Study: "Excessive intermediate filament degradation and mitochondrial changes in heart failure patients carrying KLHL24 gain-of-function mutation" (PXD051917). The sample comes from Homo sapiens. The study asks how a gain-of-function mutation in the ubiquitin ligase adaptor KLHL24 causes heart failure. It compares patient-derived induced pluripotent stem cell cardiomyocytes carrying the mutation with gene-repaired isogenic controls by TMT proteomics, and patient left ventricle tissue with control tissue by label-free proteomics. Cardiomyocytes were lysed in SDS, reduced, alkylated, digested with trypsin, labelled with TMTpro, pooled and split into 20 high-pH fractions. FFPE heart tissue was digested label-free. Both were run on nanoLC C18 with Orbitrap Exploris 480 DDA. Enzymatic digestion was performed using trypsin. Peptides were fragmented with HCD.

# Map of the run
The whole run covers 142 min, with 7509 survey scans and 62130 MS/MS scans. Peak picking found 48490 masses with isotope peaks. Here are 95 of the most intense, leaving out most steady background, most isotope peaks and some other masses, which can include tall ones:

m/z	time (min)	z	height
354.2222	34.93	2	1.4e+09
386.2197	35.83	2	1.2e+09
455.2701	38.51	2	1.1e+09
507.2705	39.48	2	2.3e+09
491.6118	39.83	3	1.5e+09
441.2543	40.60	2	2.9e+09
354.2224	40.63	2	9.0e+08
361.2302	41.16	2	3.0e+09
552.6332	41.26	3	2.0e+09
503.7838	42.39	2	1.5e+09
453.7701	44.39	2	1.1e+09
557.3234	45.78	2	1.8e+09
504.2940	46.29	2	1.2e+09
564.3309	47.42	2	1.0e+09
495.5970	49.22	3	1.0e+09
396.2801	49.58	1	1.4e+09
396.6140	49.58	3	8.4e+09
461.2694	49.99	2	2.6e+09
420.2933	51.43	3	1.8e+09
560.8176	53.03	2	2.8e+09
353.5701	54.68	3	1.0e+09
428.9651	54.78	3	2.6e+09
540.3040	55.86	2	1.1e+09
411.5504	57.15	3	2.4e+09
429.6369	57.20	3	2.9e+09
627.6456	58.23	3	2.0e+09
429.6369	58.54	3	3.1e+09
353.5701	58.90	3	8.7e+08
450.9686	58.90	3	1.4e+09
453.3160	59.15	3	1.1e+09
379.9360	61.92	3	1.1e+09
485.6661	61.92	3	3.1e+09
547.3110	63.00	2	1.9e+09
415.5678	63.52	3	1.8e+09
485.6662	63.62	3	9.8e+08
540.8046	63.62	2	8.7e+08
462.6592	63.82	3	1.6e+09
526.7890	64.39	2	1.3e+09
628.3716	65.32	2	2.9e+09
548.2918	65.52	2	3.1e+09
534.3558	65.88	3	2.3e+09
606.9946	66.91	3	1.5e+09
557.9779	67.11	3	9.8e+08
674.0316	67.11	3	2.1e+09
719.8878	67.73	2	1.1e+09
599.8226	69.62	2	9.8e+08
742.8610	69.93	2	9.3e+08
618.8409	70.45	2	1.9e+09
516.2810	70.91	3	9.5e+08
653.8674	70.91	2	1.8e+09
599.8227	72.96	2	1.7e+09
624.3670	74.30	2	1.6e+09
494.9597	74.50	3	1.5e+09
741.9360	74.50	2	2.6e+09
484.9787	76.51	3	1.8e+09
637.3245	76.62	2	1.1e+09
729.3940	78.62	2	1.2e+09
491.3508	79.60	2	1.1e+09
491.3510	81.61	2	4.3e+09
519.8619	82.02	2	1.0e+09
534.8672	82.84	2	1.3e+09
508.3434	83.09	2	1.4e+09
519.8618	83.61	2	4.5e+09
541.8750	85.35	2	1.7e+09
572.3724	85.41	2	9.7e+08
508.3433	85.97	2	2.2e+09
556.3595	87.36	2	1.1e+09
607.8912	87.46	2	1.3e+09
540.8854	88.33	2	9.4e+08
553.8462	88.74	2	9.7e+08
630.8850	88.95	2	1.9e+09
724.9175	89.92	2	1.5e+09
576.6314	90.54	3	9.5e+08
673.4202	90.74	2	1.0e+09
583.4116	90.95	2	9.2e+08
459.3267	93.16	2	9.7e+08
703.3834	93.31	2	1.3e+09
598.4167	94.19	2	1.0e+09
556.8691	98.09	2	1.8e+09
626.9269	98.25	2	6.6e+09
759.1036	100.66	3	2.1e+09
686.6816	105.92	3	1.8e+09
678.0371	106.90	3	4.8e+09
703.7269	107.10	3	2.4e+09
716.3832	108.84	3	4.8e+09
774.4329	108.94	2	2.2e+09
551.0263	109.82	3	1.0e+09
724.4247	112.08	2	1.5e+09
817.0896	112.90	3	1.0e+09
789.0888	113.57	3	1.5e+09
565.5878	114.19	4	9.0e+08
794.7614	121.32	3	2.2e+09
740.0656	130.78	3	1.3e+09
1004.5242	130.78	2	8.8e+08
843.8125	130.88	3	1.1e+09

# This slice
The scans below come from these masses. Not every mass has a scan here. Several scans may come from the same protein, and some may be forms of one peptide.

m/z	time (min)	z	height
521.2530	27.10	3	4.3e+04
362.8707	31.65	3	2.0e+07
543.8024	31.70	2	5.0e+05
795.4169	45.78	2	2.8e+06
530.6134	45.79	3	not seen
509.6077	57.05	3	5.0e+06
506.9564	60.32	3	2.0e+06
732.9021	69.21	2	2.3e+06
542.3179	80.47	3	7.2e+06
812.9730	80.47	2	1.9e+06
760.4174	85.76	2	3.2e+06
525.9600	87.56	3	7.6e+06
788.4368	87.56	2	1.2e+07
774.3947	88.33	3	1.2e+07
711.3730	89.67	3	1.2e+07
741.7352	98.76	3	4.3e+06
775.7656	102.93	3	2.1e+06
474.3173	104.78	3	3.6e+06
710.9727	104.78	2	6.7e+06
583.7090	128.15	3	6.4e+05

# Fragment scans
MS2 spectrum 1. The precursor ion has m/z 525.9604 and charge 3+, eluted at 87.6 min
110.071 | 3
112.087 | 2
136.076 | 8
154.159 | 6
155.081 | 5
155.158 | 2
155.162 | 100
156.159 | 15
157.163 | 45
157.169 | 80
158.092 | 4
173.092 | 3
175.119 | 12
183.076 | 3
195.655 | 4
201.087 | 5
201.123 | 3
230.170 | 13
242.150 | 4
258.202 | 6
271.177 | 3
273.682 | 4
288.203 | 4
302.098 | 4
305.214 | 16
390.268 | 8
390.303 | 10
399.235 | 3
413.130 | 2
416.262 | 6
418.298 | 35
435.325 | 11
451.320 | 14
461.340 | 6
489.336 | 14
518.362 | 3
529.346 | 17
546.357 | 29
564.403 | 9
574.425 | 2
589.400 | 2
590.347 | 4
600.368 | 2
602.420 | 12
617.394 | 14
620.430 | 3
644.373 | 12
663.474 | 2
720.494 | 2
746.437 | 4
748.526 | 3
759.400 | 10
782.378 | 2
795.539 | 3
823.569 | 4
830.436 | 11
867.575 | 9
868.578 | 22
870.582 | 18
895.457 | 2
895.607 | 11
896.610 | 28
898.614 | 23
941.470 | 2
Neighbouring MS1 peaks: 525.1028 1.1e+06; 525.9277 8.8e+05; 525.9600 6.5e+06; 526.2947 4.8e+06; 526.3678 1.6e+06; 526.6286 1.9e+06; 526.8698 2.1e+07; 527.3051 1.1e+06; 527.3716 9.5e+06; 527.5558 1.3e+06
Matched peaks:
y1	175.119
y2	288.203
y3	416.262
y4	529.346
y5	644.373
y6	759.400
y7	830.436
b1	418.298
b2	546.357
b3	617.394
b4	746.437
y1-17	158.092
y2-17	271.177
y3-17	399.235
y8-18	941.470
b3-17	600.368
a1	390.303
a2	518.362
a3	589.400
ADD internal	302.098
immonium R-17	112.087
whole tag	305.214
Rank 1: (+304.21)-LQAEADDLQIR (prob. 99%)

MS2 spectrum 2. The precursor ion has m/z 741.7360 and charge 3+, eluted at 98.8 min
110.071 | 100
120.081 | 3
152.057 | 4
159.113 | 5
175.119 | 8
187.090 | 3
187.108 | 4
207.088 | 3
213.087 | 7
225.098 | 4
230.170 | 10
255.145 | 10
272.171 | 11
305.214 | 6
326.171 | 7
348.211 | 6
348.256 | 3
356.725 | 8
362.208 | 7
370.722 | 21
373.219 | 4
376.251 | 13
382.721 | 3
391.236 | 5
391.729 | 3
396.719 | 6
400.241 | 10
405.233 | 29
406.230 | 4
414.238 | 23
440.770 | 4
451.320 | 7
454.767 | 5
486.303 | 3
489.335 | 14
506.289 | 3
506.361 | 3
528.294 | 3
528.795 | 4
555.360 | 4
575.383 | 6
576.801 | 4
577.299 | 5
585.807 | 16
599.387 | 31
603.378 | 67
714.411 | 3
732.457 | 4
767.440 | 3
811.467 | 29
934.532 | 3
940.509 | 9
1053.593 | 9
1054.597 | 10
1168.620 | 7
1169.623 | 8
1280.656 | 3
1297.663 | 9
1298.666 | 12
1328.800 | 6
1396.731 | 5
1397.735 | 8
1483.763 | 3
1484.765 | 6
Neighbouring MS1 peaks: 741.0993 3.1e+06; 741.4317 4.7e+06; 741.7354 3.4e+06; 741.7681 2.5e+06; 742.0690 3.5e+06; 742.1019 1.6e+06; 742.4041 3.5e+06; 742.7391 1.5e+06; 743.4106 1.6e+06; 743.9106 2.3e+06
Matched peaks:
y1	175.119
y2	272.171
y3	373.219
y4	486.303
y5	599.387
y6	714.411
y7	811.467
y8	940.509
y9	1053.593
y10	1168.620
y11	1297.663
y12	1396.731
y13	1483.763
b1	376.251
b2	489.335
b3	603.378
b4^2	370.722
b5^2	414.238
b7^2	528.294
b8^2	585.807
y2-17	255.145
b4-17^2	362.208
b5-18^2	405.233
b6-18^2	454.767
b8-18^2	576.801
b8-17^2	577.299
a1	348.256
a3	575.383
SV-28 internal	159.113
SV internal	187.108
HS-18 internal	207.088
PD internal	213.087
HS internal	225.098
PDL internal	326.171
immonium H	110.071
whole tag	305.214
b7^2 13C	528.795
y9 13C	1054.597
y10 13C	1169.623
y11 13C	1298.666
y12 13C	1397.735
Rank 1: (+304.21)-ALNHSVEDIEPDLLTPR (prob. 99%)

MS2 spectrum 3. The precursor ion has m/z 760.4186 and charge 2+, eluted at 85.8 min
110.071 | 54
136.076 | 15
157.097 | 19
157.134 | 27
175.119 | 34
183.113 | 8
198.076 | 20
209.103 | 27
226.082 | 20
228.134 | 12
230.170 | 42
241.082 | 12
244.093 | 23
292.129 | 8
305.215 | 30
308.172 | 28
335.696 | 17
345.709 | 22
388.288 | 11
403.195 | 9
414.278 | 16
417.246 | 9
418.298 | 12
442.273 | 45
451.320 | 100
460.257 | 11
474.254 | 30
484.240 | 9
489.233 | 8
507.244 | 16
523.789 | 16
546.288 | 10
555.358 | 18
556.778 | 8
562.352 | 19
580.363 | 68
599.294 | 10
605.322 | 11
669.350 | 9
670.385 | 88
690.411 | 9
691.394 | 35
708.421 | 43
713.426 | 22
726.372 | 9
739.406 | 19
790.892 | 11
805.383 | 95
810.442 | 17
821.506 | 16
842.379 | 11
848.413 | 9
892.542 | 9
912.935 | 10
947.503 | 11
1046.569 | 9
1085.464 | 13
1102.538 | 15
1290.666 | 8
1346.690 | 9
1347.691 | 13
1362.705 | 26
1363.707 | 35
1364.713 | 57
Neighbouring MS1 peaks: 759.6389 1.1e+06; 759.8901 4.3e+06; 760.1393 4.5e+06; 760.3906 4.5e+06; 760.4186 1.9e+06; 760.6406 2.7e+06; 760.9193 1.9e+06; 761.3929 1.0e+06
Matched peaks:
y1	175.119
y3	417.246
y4	546.288
y10	1102.538
b1	418.298
b3	562.352
whole tag	305.215
Rank 1: (+304.21)-LSGPSVEELER (prob. 90%)

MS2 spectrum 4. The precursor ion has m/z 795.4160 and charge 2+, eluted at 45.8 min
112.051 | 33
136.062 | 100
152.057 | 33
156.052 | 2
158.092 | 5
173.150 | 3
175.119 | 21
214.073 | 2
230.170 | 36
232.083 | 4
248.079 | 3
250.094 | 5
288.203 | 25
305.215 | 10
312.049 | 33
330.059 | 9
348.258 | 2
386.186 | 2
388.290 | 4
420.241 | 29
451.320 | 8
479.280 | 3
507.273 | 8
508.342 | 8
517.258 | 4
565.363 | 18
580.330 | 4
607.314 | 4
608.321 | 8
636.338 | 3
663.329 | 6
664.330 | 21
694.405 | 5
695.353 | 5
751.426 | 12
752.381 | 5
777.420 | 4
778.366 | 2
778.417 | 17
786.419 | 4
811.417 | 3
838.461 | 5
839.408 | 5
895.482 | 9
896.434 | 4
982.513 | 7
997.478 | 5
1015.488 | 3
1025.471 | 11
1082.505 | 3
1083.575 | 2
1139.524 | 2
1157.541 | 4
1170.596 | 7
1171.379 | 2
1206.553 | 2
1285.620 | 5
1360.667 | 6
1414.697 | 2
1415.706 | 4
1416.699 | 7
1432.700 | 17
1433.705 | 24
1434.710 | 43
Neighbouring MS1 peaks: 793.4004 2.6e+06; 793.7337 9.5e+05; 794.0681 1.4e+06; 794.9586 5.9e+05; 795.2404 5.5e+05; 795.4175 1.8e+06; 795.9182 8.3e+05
Matched peaks:
y1	451.320
y2	508.342
y3	565.363
y4	694.405
y5	751.426
y6	838.461
y7	895.482
y8	982.513
y10	1170.596
b1	420.241
b2	507.273
b3	608.321
b4	695.353
b5	752.381
b6	839.408
b7	896.434
b8	1025.471
b10	1139.524
a2	479.280
a3	580.330
a6	811.417
a8	997.478
precursor-18^2	786.419
whole tag	305.215
Rank 1: (+304.21)-DSTSGSGEGGK(+304.21) (prob. 99%)

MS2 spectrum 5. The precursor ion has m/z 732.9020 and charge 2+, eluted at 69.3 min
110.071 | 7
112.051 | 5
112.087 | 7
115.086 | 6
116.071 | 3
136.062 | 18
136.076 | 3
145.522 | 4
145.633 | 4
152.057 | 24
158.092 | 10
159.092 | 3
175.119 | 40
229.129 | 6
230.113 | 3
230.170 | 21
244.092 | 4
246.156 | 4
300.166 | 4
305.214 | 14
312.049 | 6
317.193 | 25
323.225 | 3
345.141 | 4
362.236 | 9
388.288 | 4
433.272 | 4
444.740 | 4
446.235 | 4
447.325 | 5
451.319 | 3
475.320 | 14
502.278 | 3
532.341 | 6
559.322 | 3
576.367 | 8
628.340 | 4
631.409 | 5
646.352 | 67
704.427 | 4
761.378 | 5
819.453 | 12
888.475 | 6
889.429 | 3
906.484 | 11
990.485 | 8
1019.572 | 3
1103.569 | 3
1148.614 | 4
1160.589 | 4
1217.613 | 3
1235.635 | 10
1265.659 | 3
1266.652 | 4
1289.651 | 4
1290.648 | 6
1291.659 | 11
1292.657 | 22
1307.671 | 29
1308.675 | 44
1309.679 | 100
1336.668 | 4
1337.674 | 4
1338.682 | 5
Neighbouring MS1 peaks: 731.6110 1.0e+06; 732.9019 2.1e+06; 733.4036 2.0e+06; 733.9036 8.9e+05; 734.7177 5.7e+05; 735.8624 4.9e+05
Matched peaks:
y1	175.119
y2	246.156
y3	317.193
y4	446.235
y5	559.322
y6	646.352
y7	761.378
y8	889.429
y9	990.485
y10	1103.569
b1	362.236
b2	475.320
b3	576.367
b4	704.427
b5	819.453
b6	906.484
b7	1019.572
b8	1148.614
y1-17	158.092
y2-17	229.129
y3-17	300.166
y6-18	628.340
b6-18	888.475
a2	447.325
TQD internal	345.141
immonium R-17	112.087
whole tag	305.214
Rank 1: (+304.21)-GITQDSIEAAR (prob. 99%)

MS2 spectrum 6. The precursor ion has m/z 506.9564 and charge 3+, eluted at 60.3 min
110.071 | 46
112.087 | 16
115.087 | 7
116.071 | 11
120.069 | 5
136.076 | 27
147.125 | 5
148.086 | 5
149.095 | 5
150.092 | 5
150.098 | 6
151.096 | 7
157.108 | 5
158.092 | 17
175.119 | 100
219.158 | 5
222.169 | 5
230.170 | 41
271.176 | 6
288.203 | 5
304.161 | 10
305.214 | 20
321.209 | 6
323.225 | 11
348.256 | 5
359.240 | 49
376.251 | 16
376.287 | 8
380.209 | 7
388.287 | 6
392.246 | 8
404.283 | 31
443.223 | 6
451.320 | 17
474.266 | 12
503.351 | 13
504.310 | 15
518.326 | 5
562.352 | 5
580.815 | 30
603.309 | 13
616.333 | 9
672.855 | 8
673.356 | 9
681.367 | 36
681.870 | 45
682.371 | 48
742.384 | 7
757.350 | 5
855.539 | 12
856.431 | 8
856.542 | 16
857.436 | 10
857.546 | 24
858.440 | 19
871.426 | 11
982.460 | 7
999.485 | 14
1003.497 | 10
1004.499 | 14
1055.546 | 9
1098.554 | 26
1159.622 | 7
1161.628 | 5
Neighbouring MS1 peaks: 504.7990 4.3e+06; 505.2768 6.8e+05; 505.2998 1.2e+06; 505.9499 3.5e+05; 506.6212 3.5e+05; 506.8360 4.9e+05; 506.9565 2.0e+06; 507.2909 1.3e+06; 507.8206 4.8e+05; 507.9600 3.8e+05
Matched peaks:
y1	175.119
y2	288.203
y3	359.240
y4	474.266
y5	603.309
y6^2	380.209
b1	404.283
b2	503.351
b7^2	580.815
b8^2	616.333
y1-18	157.108
y1-17	158.092
y2-17	271.176
y6-17	742.384
y7-17	871.426
y8-17	999.485
y9-17	1098.554
a1	376.287
immonium R-17	112.087
whole tag	305.214
Rank 1: (+304.21)-VVQEREDALR (prob. 99%)

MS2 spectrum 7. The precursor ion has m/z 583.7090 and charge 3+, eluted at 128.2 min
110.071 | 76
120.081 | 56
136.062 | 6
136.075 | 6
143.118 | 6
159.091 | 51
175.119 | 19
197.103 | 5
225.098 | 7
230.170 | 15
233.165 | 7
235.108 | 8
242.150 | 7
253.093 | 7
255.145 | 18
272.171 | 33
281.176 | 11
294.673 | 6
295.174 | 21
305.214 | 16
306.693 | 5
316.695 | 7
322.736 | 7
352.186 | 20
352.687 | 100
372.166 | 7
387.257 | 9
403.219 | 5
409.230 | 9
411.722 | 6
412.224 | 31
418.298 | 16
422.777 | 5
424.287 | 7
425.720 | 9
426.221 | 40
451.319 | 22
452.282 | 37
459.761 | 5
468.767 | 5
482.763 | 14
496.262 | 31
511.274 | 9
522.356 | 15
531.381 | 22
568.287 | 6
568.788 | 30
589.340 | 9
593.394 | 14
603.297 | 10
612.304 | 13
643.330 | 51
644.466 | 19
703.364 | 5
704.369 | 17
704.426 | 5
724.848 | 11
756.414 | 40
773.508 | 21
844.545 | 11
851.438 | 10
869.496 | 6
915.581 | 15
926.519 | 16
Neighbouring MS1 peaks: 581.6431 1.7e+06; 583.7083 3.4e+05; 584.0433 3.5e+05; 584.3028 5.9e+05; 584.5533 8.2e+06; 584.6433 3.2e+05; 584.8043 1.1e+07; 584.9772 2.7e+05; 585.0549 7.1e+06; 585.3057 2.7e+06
Matched peaks:
y1	451.319
y2	522.356
y3	593.394
b1	418.298
b2	531.381
b3	644.466
b4	773.508
b5	844.545
b6	915.581
y4-17	704.426
whole tag	305.214
Rank 1: (+304.21)-IILEAALQAAK(+304.21) (prob. 90%)
Likely also present: (+304.21)-FHDFLGDSWGILFSHPR (4+), giving y1 175.119, y2 272.171, y3 409.230, y4 496.262, b2 589.340, y5 643.330, b3 704.369, y6 756.414, b4 851.438, y7 869.496, y8 926.519

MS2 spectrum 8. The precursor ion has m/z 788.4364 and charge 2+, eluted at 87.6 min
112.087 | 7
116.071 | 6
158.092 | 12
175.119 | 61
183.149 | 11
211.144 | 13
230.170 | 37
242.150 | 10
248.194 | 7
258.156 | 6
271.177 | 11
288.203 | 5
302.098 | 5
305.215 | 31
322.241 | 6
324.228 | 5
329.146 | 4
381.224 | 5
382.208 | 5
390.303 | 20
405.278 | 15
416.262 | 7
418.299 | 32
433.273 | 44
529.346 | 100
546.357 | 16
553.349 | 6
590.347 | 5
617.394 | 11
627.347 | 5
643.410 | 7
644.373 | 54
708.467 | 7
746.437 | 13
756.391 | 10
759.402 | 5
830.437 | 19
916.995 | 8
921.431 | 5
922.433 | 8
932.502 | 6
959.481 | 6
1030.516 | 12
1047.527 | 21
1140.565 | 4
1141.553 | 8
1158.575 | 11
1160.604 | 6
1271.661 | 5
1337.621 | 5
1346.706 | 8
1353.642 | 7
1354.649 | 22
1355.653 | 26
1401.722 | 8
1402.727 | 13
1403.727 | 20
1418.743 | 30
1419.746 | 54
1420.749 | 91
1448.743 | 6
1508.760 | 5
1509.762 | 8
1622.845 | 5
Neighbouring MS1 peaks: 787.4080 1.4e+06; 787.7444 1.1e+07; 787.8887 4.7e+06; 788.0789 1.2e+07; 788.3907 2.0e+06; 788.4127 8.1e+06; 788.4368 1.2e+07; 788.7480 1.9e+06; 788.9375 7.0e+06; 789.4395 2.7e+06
Same neutral mass as scan 1, at another charge and at about the same time. Shared peaks include that scan's b4, y1, y2, y3, y4, y5, y6 and y7.
Matched peaks:
y1	175.119
y2	288.203
y3	416.262
y4	529.346
y5	644.373
y6	759.402
y7	830.437
y8	959.481
y9	1030.516
y10	1158.575
b1	418.299
b2	546.357
b3	617.394
b4	746.437
b6	932.502
b7	1047.527
b8	1160.604
y1-17	158.092
y2-17	271.177
y5-17	627.347
y10-18	1140.565
y10-17	1141.553
a1	390.303
LQ internal	242.150
ADD internal	302.098
QAE internal	329.146
immonium R-17	112.087
whole tag	305.215
Rank 1: (+304.21)-LQAEADDLQIR (prob. 99%)

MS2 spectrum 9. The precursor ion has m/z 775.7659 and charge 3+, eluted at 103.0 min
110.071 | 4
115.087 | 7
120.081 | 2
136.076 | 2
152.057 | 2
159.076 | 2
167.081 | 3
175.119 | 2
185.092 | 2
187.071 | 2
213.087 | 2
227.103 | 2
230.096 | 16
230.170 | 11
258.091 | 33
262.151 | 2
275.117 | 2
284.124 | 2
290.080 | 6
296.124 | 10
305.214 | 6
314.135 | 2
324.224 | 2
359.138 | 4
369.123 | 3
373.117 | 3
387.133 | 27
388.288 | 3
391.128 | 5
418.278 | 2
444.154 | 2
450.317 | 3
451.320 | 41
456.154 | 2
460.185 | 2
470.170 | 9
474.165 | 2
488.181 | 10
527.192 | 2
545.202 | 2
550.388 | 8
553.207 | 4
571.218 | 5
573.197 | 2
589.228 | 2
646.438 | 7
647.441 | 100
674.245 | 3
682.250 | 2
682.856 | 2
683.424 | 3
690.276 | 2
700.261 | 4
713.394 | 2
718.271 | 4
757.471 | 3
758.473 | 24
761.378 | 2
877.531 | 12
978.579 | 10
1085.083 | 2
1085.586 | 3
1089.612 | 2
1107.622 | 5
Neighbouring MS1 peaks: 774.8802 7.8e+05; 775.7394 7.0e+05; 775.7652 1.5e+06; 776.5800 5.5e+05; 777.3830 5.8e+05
Matched peaks:
y1	175.119
y2	262.151
y6	761.378
whole tag	305.214
Rank 1: (+304.21)-EK(+304.21)VLELEDELQESR (prob. 60%)

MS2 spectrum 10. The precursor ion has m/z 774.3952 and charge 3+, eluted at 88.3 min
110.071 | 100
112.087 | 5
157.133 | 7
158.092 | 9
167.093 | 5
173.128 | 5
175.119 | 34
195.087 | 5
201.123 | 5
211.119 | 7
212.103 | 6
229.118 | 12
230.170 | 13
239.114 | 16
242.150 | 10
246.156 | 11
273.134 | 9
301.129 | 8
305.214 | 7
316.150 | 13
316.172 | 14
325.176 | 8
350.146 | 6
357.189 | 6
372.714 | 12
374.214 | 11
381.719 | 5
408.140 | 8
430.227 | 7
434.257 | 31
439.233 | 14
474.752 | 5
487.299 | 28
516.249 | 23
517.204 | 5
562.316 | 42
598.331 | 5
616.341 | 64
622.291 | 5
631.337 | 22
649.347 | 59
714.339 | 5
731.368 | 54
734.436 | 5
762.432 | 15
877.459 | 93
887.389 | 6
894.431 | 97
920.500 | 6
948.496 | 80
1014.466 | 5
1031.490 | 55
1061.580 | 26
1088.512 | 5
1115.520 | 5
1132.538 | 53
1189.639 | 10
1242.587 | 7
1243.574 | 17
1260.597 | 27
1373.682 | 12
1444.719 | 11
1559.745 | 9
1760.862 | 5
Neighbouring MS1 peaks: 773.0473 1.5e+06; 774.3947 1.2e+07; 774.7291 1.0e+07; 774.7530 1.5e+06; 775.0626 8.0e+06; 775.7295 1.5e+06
Matched peaks:
y1	175.119
y2	246.156
y3	374.214
y4	487.299
y5	616.341
y6	731.368
y7	894.431
y8	1031.490
y8^2	516.249
y9	1132.538
y10	1260.597
y11	1373.682
y12	1444.719
y13	1559.745
b1	434.257
b2	562.316
b3	649.347
b4	762.432
b5	877.459
b6	948.496
b7	1061.580
b8	1189.639
y1-17	158.092
y3-17	357.189
y5-18	598.331
y6-17	714.339
y8-17	1014.466
y9-17	1115.520
y10-18	1242.587
y10-17	1243.574
y10-17^2	622.291
b3-18	631.337
a4	734.436
a6	920.500
SL-28 internal	173.128
SL internal	201.123
TH-28 internal	211.119
LD internal	229.118
TH internal	239.114
LQ internal	242.150
HY-28 internal	273.134
HY internal	301.129
SLD internal	316.150
YDE internal	408.140
THYD internal	517.204
immonium H	110.071
immonium R-17	112.087
whole tag	305.214
Rank 1: (+304.21)-EQSLDALQTHYDELQAR (prob. 99%)

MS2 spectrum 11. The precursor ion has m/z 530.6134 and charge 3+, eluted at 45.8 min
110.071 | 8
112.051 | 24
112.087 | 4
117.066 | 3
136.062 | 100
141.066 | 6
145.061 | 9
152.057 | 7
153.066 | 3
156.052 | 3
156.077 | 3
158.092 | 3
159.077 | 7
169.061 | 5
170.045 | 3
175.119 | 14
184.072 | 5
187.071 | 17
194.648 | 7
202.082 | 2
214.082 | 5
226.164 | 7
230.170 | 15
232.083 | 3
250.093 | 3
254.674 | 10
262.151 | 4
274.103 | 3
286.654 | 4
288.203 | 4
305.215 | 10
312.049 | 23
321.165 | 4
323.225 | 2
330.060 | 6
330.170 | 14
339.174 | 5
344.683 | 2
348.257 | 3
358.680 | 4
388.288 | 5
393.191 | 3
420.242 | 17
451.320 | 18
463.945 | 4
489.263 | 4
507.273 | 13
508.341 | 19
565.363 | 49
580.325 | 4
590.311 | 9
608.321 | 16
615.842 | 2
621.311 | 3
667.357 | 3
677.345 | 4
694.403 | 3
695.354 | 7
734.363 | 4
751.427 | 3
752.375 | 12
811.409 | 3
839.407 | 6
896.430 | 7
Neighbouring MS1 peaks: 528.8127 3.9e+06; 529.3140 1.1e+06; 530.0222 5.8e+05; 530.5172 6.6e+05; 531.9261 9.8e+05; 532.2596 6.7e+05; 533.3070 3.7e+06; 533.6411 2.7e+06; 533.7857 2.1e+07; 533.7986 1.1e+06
Same neutral mass as scan 4, at another charge and at about the same time. The peaks in common include that scan's b5, b6, b7, y1, y2, y3, y4 and y5.
Matched peaks:
y1	451.320
y1^2	226.164
y2	508.341
y2^2	254.674
y3	565.363
y4	694.403
y5	751.427
b1	420.242
b2	507.273
b3	608.321
b4	695.354
b5	752.375
b6	839.407
b7	896.430
b2-18	489.263
b3-18	590.311
b4-18	677.345
b5-18	734.363
a3	580.325
a4	667.357
a6	811.409
GSG-18 internal	184.072
GSG internal	202.082
SGE internal	274.103
whole tag	305.215
Rank 1: (+304.21)-DSTSGSGEGGK(+304.21) (prob. 99%)

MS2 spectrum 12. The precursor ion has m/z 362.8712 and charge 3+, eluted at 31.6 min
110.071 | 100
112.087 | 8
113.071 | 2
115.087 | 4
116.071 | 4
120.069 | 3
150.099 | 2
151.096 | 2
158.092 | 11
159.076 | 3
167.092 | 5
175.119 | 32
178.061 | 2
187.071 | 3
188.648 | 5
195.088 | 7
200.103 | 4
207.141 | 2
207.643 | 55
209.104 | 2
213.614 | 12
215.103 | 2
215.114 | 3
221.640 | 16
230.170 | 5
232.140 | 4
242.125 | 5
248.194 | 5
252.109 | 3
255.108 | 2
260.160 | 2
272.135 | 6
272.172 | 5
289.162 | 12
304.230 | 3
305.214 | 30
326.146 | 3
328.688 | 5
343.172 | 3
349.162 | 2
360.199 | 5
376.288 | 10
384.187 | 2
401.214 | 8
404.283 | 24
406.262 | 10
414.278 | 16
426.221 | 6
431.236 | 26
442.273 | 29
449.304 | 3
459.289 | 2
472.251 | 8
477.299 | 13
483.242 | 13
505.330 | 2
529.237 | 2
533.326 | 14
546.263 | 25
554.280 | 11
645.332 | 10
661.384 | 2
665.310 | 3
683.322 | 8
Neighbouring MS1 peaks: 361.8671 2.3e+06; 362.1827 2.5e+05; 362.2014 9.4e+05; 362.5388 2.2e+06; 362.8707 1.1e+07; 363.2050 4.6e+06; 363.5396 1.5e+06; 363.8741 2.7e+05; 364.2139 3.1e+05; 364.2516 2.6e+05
Matched peaks:
y1	175.119
y2	289.162
y3	426.221
y3^2	213.614
y4	483.242
y4^2	242.125
y5	554.280
y6	683.322
b1	404.283
b2	533.326
b4	661.384
y1-17	158.092
y2-17	272.135
y6-18	665.310
a1	376.288
a2	505.330
GH-28 internal	167.092
GH internal	195.088
HN internal	252.109
immonium H	110.071
immonium R-17	112.087
whole tag	305.214
Rank 1: (+304.21)-VEAGHNR (prob. 99%)

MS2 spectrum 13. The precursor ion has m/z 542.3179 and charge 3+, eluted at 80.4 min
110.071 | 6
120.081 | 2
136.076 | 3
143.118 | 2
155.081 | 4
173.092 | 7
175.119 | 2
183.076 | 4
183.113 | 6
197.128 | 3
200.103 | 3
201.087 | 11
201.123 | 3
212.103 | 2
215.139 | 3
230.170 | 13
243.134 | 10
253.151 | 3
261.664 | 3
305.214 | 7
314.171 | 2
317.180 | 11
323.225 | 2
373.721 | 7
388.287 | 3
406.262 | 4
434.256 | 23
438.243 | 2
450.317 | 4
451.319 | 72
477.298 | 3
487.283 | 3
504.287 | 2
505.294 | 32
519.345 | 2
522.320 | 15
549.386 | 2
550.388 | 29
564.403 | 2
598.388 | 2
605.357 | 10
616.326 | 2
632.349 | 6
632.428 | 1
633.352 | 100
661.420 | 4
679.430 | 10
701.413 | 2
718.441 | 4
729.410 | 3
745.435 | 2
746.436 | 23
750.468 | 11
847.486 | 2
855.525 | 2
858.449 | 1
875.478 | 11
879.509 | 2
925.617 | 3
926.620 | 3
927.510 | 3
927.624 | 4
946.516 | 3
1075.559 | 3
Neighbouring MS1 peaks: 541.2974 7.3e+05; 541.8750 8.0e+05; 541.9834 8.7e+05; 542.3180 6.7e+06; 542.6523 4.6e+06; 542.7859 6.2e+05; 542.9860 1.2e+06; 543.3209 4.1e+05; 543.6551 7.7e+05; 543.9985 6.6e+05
Matched peaks:
y1	451.319
y2	550.388
y3	679.430
y4	750.468
y5	879.509
b1	434.256
b2	505.294
b3	633.352
b4	746.436
b5	875.478
b6	946.516
b7	1075.559
y3-18	661.420
b2-18	487.283
b3-17	616.326
b4-17	729.410
b5-17	858.449
a1	406.262
a2	477.298
a3	605.357
a4	718.441
a5	847.486
EA-28 internal	173.092
EA-18 internal	183.076
AQ internal	200.103
EA internal	201.087
LE-28 internal	215.139
LE internal	243.134
LEA internal	314.171
whole tag	305.214
Rank 1: (+304.21)-EAQLEAEVK(+304.21) (prob. 99%)

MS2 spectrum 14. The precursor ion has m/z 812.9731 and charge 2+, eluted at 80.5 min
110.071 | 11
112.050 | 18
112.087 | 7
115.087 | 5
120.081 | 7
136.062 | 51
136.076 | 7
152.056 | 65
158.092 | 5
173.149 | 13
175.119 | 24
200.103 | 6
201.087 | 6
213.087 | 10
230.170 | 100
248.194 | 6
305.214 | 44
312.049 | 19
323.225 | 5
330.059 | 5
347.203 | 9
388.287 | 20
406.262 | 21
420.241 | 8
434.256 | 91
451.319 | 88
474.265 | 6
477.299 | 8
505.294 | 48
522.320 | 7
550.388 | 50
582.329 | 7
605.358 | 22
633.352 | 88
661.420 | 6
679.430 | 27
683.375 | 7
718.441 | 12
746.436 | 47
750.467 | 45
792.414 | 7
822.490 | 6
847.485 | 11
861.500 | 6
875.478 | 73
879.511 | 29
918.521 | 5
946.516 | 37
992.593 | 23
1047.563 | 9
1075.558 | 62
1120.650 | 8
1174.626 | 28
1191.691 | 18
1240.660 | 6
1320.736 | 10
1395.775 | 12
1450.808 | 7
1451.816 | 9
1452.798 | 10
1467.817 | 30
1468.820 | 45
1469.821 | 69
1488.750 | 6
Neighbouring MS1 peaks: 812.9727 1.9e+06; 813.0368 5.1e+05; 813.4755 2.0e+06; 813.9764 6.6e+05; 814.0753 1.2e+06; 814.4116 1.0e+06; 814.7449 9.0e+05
The same neutral mass as scan 13, at another charge and at about the same time. Recurring here: scan 13's b5, b6, b7, y1, y2, y3, y4 and y5.
Matched peaks:
y1	451.319
y2	550.388
y3	679.430
y4	750.467
y5	879.511
y6	992.593
y7	1120.650
y8	1191.691
b1	434.256
b2	505.294
b3	633.352
b4	746.436
b5	875.478
b6	946.516
b7	1075.558
b8	1174.626
y3-18	661.420
y5-18	861.500
a1	406.262
a2	477.299
a3	605.358
a4	718.441
a5	847.485
a6	918.521
a7	1047.563
AQ internal	200.103
EA internal	201.087
whole tag	305.214
Rank 1: (+304.21)-EAQLEAEVK(+304.21) (prob. 99%)

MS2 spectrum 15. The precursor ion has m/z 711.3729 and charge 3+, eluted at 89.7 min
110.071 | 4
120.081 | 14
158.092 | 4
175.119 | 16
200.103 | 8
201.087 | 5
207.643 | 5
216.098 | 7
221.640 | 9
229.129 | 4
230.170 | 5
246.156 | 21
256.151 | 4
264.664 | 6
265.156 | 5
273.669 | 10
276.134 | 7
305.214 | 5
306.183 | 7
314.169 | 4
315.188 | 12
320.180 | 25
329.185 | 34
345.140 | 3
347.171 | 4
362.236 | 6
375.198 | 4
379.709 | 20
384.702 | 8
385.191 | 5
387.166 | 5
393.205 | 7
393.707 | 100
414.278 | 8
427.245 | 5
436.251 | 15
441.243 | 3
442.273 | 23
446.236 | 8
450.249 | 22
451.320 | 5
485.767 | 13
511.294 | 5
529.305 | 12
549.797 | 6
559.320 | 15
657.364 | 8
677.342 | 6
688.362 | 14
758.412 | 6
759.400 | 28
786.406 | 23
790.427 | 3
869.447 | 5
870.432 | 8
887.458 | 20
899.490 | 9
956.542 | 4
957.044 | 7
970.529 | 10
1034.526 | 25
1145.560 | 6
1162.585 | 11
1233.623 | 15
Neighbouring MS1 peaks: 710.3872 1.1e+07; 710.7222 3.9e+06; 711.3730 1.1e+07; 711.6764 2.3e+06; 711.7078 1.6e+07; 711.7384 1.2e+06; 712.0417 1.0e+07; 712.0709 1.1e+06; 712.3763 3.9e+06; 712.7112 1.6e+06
Matched peaks:
y1	175.119
y2	246.156
y3	375.198
y4	446.236
y5	559.320
y6	688.362
y7	759.400
y8	887.458
y9	1034.526
y10	1162.585
y11	1233.623
b1	442.273
b1^2	221.640
b2	529.305
b2^2	265.156
b3	657.364
b3^2	329.185
b4	786.406
b4^2	393.707
b5	899.490
b5^2	450.249
b6	970.529
b6^2	485.767
b7^2	549.797
y1-17	158.092
y2-17	229.129
y8-18	869.447
y8-17	870.432
y10-17	1145.560
b2-18	511.294
b2-18^2	256.151
b3-18^2	320.180
b4-18^2	384.702
b4-17^2	385.191
b5-18^2	441.243
a1	414.278
a4	758.412
AQ internal	200.103
AE internal	201.087
SQ internal	216.098
QF internal	276.134
EIA internal	314.169
SQE internal	345.140
AQF internal	347.171
immonium H	110.071
immonium F	120.081
whole tag	305.214
Rank 1: (+304.21)-HSQEIAQFQAELAEAR (prob. 99%)

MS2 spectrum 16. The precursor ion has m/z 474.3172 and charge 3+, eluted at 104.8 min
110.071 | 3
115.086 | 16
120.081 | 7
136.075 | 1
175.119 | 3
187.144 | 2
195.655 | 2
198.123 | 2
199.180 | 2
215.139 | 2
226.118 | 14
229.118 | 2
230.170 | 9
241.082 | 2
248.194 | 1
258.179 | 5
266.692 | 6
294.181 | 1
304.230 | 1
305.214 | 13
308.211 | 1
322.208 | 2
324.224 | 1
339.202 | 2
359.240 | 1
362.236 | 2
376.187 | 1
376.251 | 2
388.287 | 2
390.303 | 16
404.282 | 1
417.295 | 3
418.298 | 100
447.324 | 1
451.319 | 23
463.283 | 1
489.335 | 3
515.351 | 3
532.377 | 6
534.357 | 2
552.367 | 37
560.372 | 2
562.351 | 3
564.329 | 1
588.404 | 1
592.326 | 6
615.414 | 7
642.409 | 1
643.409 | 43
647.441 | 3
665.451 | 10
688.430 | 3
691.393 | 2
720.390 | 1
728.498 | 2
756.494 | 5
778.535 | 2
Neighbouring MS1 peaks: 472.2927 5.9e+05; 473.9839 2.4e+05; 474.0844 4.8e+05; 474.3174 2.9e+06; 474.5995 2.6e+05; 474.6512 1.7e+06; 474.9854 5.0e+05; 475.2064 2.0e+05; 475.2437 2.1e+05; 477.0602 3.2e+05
Matched peaks:
y1	451.319
y2	552.367
y3	665.451
y4	778.535
b1	418.298
b2	515.351
b3	643.409
b4	756.494
y2-18	534.357
y3-18	647.441
y3-18^2	324.224
a1	390.303
a3	615.414
a4	728.498
LT-28 internal	187.144
PQ-28 internal	198.123
LT internal	215.139
PQ internal	226.118
PQI internal	339.202
whole tag	305.214
Rank 1: (+304.21)-IPQILTK(+304.21) (prob. 99%)

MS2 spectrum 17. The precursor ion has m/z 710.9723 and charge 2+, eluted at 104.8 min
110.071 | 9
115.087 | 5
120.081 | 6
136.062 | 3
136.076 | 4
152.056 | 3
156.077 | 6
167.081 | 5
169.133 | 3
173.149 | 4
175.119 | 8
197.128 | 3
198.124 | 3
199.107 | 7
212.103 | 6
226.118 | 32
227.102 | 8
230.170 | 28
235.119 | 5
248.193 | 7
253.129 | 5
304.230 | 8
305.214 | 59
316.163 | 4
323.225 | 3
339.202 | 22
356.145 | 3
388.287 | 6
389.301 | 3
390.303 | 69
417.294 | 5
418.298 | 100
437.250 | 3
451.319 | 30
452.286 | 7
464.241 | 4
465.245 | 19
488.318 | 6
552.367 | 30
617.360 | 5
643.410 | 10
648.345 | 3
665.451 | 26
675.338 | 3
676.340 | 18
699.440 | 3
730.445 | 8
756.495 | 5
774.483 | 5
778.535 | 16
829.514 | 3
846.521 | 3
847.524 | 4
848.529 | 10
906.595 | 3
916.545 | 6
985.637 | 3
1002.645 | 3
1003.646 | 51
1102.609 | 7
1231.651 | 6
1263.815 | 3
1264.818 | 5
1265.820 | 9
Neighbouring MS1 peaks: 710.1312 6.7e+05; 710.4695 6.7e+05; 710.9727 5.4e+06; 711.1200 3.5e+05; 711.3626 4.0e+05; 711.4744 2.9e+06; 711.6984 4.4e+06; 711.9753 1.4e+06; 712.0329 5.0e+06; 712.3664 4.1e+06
The same neutral mass as scan 16, at another charge and at about the same time. Recurring here: that scan's b1, b3, b4, y1, y2, y3 and y4.
Matched peaks:
y1	451.319
y2	552.367
y3	665.451
y4	778.535
y5	906.595
y6	1003.646
b1	418.298
b3	643.410
b4	756.495
y6-18	985.637
a1	390.303
PQ-28 internal	198.124
PQ internal	226.118
PQI internal	339.202
PQIL internal	452.286
whole tag	305.214
Rank 1: (+304.21)-IPQILTK(+304.21) (prob. 99%)
Likely also present: (+304.21)-C(+57.02)PNPEEGESVLELSLR (3+), giving y1 175.119, y4 488.318, y5 617.360, b3 676.340, y6 730.445, y7 829.514, y8 916.545, y10 1102.609, y11 1231.651

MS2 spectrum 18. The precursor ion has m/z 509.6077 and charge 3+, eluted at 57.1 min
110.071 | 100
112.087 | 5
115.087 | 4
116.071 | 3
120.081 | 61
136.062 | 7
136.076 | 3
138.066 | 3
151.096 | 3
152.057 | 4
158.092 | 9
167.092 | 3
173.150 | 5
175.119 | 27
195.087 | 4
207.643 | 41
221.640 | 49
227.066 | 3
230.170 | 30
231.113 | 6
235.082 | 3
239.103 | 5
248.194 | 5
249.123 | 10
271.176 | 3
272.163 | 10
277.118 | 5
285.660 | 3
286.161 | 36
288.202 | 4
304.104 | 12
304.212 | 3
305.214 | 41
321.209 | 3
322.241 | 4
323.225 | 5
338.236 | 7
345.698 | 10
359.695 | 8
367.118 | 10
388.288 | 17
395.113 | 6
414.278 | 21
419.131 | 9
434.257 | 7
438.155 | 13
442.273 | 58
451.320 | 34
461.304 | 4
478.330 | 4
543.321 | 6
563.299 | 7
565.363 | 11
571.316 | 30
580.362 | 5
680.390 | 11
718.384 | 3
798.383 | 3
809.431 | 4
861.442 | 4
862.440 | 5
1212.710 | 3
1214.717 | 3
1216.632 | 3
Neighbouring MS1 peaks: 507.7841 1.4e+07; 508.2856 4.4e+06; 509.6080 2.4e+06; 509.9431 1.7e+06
Matched peaks:
y1	451.320
y2	565.363
y3	680.390
y4	809.431
b1	442.273
b1^2	221.640
b2	571.316
b2^2	286.161
b3	718.384
b3^2	359.695
a1	414.278
a2	543.321
EF-28 internal	249.123
EF internal	277.118
immonium H	110.071
immonium F	120.081
whole tag	305.214
Rank 1: (+304.21)-HEFEDNK(+304.21) (prob. 99%)

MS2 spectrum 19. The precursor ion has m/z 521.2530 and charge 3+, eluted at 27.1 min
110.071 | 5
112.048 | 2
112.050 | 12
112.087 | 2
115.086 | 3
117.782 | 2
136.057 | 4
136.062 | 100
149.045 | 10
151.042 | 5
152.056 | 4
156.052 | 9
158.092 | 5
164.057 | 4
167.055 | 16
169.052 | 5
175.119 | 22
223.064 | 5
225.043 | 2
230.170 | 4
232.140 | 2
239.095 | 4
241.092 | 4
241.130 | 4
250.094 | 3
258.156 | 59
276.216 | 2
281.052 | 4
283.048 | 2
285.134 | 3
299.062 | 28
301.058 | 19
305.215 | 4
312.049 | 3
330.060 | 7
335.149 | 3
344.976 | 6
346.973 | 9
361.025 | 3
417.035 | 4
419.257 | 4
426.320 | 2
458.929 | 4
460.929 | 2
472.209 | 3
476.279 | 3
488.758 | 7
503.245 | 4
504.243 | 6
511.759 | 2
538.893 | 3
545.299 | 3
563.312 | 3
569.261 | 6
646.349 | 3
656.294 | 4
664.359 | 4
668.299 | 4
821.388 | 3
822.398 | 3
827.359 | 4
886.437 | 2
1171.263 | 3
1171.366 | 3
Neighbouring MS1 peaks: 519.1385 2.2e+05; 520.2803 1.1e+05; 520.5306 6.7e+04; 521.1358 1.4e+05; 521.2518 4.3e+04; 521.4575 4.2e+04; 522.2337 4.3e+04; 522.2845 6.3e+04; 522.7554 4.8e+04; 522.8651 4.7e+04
Matched peaks:
y1	175.119
y2	335.149
y3	472.209
y4	569.261
y4^2	285.134
y5	656.294
y7	827.359
b1	419.257
b2	476.279
b3	563.312
b4	664.359
y1-17	158.092
b3-18	545.299
b4-18	646.349
immonium H	110.071
immonium R-17	112.087
whole tag	305.215
Rank 1: (+304.21)-NGSTAGNSPHC(+57.02)R (prob. 99%)

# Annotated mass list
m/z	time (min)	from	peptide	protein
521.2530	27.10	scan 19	(+304.21)-NGSTAGNSPHC(+57.02)R	DNAJB14
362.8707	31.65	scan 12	(+304.21)-VEAGHNR	GOLGA3
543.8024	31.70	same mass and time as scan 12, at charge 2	(+304.21)-VEAGHNR	GOLGA3
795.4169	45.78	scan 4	(+304.21)-DSTSGSGEGGK(+304.21)	DNAJB14
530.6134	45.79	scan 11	(+304.21)-DSTSGSGEGGK(+304.21)	DNAJB14
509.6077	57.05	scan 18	(+304.21)-HEFEDNK(+304.21)	ZC3H7A
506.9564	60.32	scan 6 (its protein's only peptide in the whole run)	(+304.21)-VVQEREDALR	MRPL47 (rests on one peptide)
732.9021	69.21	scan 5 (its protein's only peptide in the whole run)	(+304.21)-GITQDSIEAAR	PPP1R16A (rests on one peptide)
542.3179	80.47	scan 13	(+304.21)-EAQLEAEVK(+304.21)	GOPC
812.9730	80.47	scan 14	(+304.21)-EAQLEAEVK(+304.21)	GOPC
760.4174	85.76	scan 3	(+304.21)-LSGPSVEELER	GOPC
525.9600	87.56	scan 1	(+304.21)-LQAEADDLQIR	GOLGA3
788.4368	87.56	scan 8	(+304.21)-LQAEADDLQIR	GOLGA3
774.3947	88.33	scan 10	(+304.21)-EQSLDALQTHYDELQAR	GOLGA3
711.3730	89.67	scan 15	(+304.21)-HSQEIAQFQAELAEAR	GOLGA3
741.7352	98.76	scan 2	(+304.21)-ALNHSVEDIEPDLLTPR	ZC3H7A
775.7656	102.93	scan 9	(+304.21)-EK(+304.21)VLELEDELQESR (uncertain)	GOLGA3, if the peptide is right
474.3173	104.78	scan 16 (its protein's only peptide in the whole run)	(+304.21)-IPQILTK(+304.21)	ARMT1 (rests on one peptide)
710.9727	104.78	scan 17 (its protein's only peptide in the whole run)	(+304.21)-IPQILTK(+304.21)	ARMT1 (rests on one peptide)
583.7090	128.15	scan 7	(+304.21)-IILEAALQAAK(+304.21)	GOLGA3

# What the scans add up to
- Scans 1, 7, 8, 10, 12 and 15: 5 peptides of Golgin subfamily A member 3 (GOLGA3, Q08378). These scans cover residues 737-753, 776-786, 1200-1206, 1233-1243 and 1247-1262 of its 1498 residues. Scan 9 may belong here too.
- Scans 2 and 18: 2 peptides of Zinc finger CCCH domain-containing protein 7A (ZC3H7A, Q8IWR0). These scans cover residues 196-212 and 601-607 of its 971 residues.
- Scans 3, 13 and 14: 2 peptides of Golgi-associated PDZ and coiled-coil motif-containing protein (GOPC, Q9HD26). These scans cover residues 150-160 and 172-180 of its 462 residues.
- Scans 4, 11 and 19: 2 peptides of DnaJ homolog subfamily B member 14 (DNAJB14, Q8TBM8). These scans cover residues 53-64 and 80-90 of its 379 residues.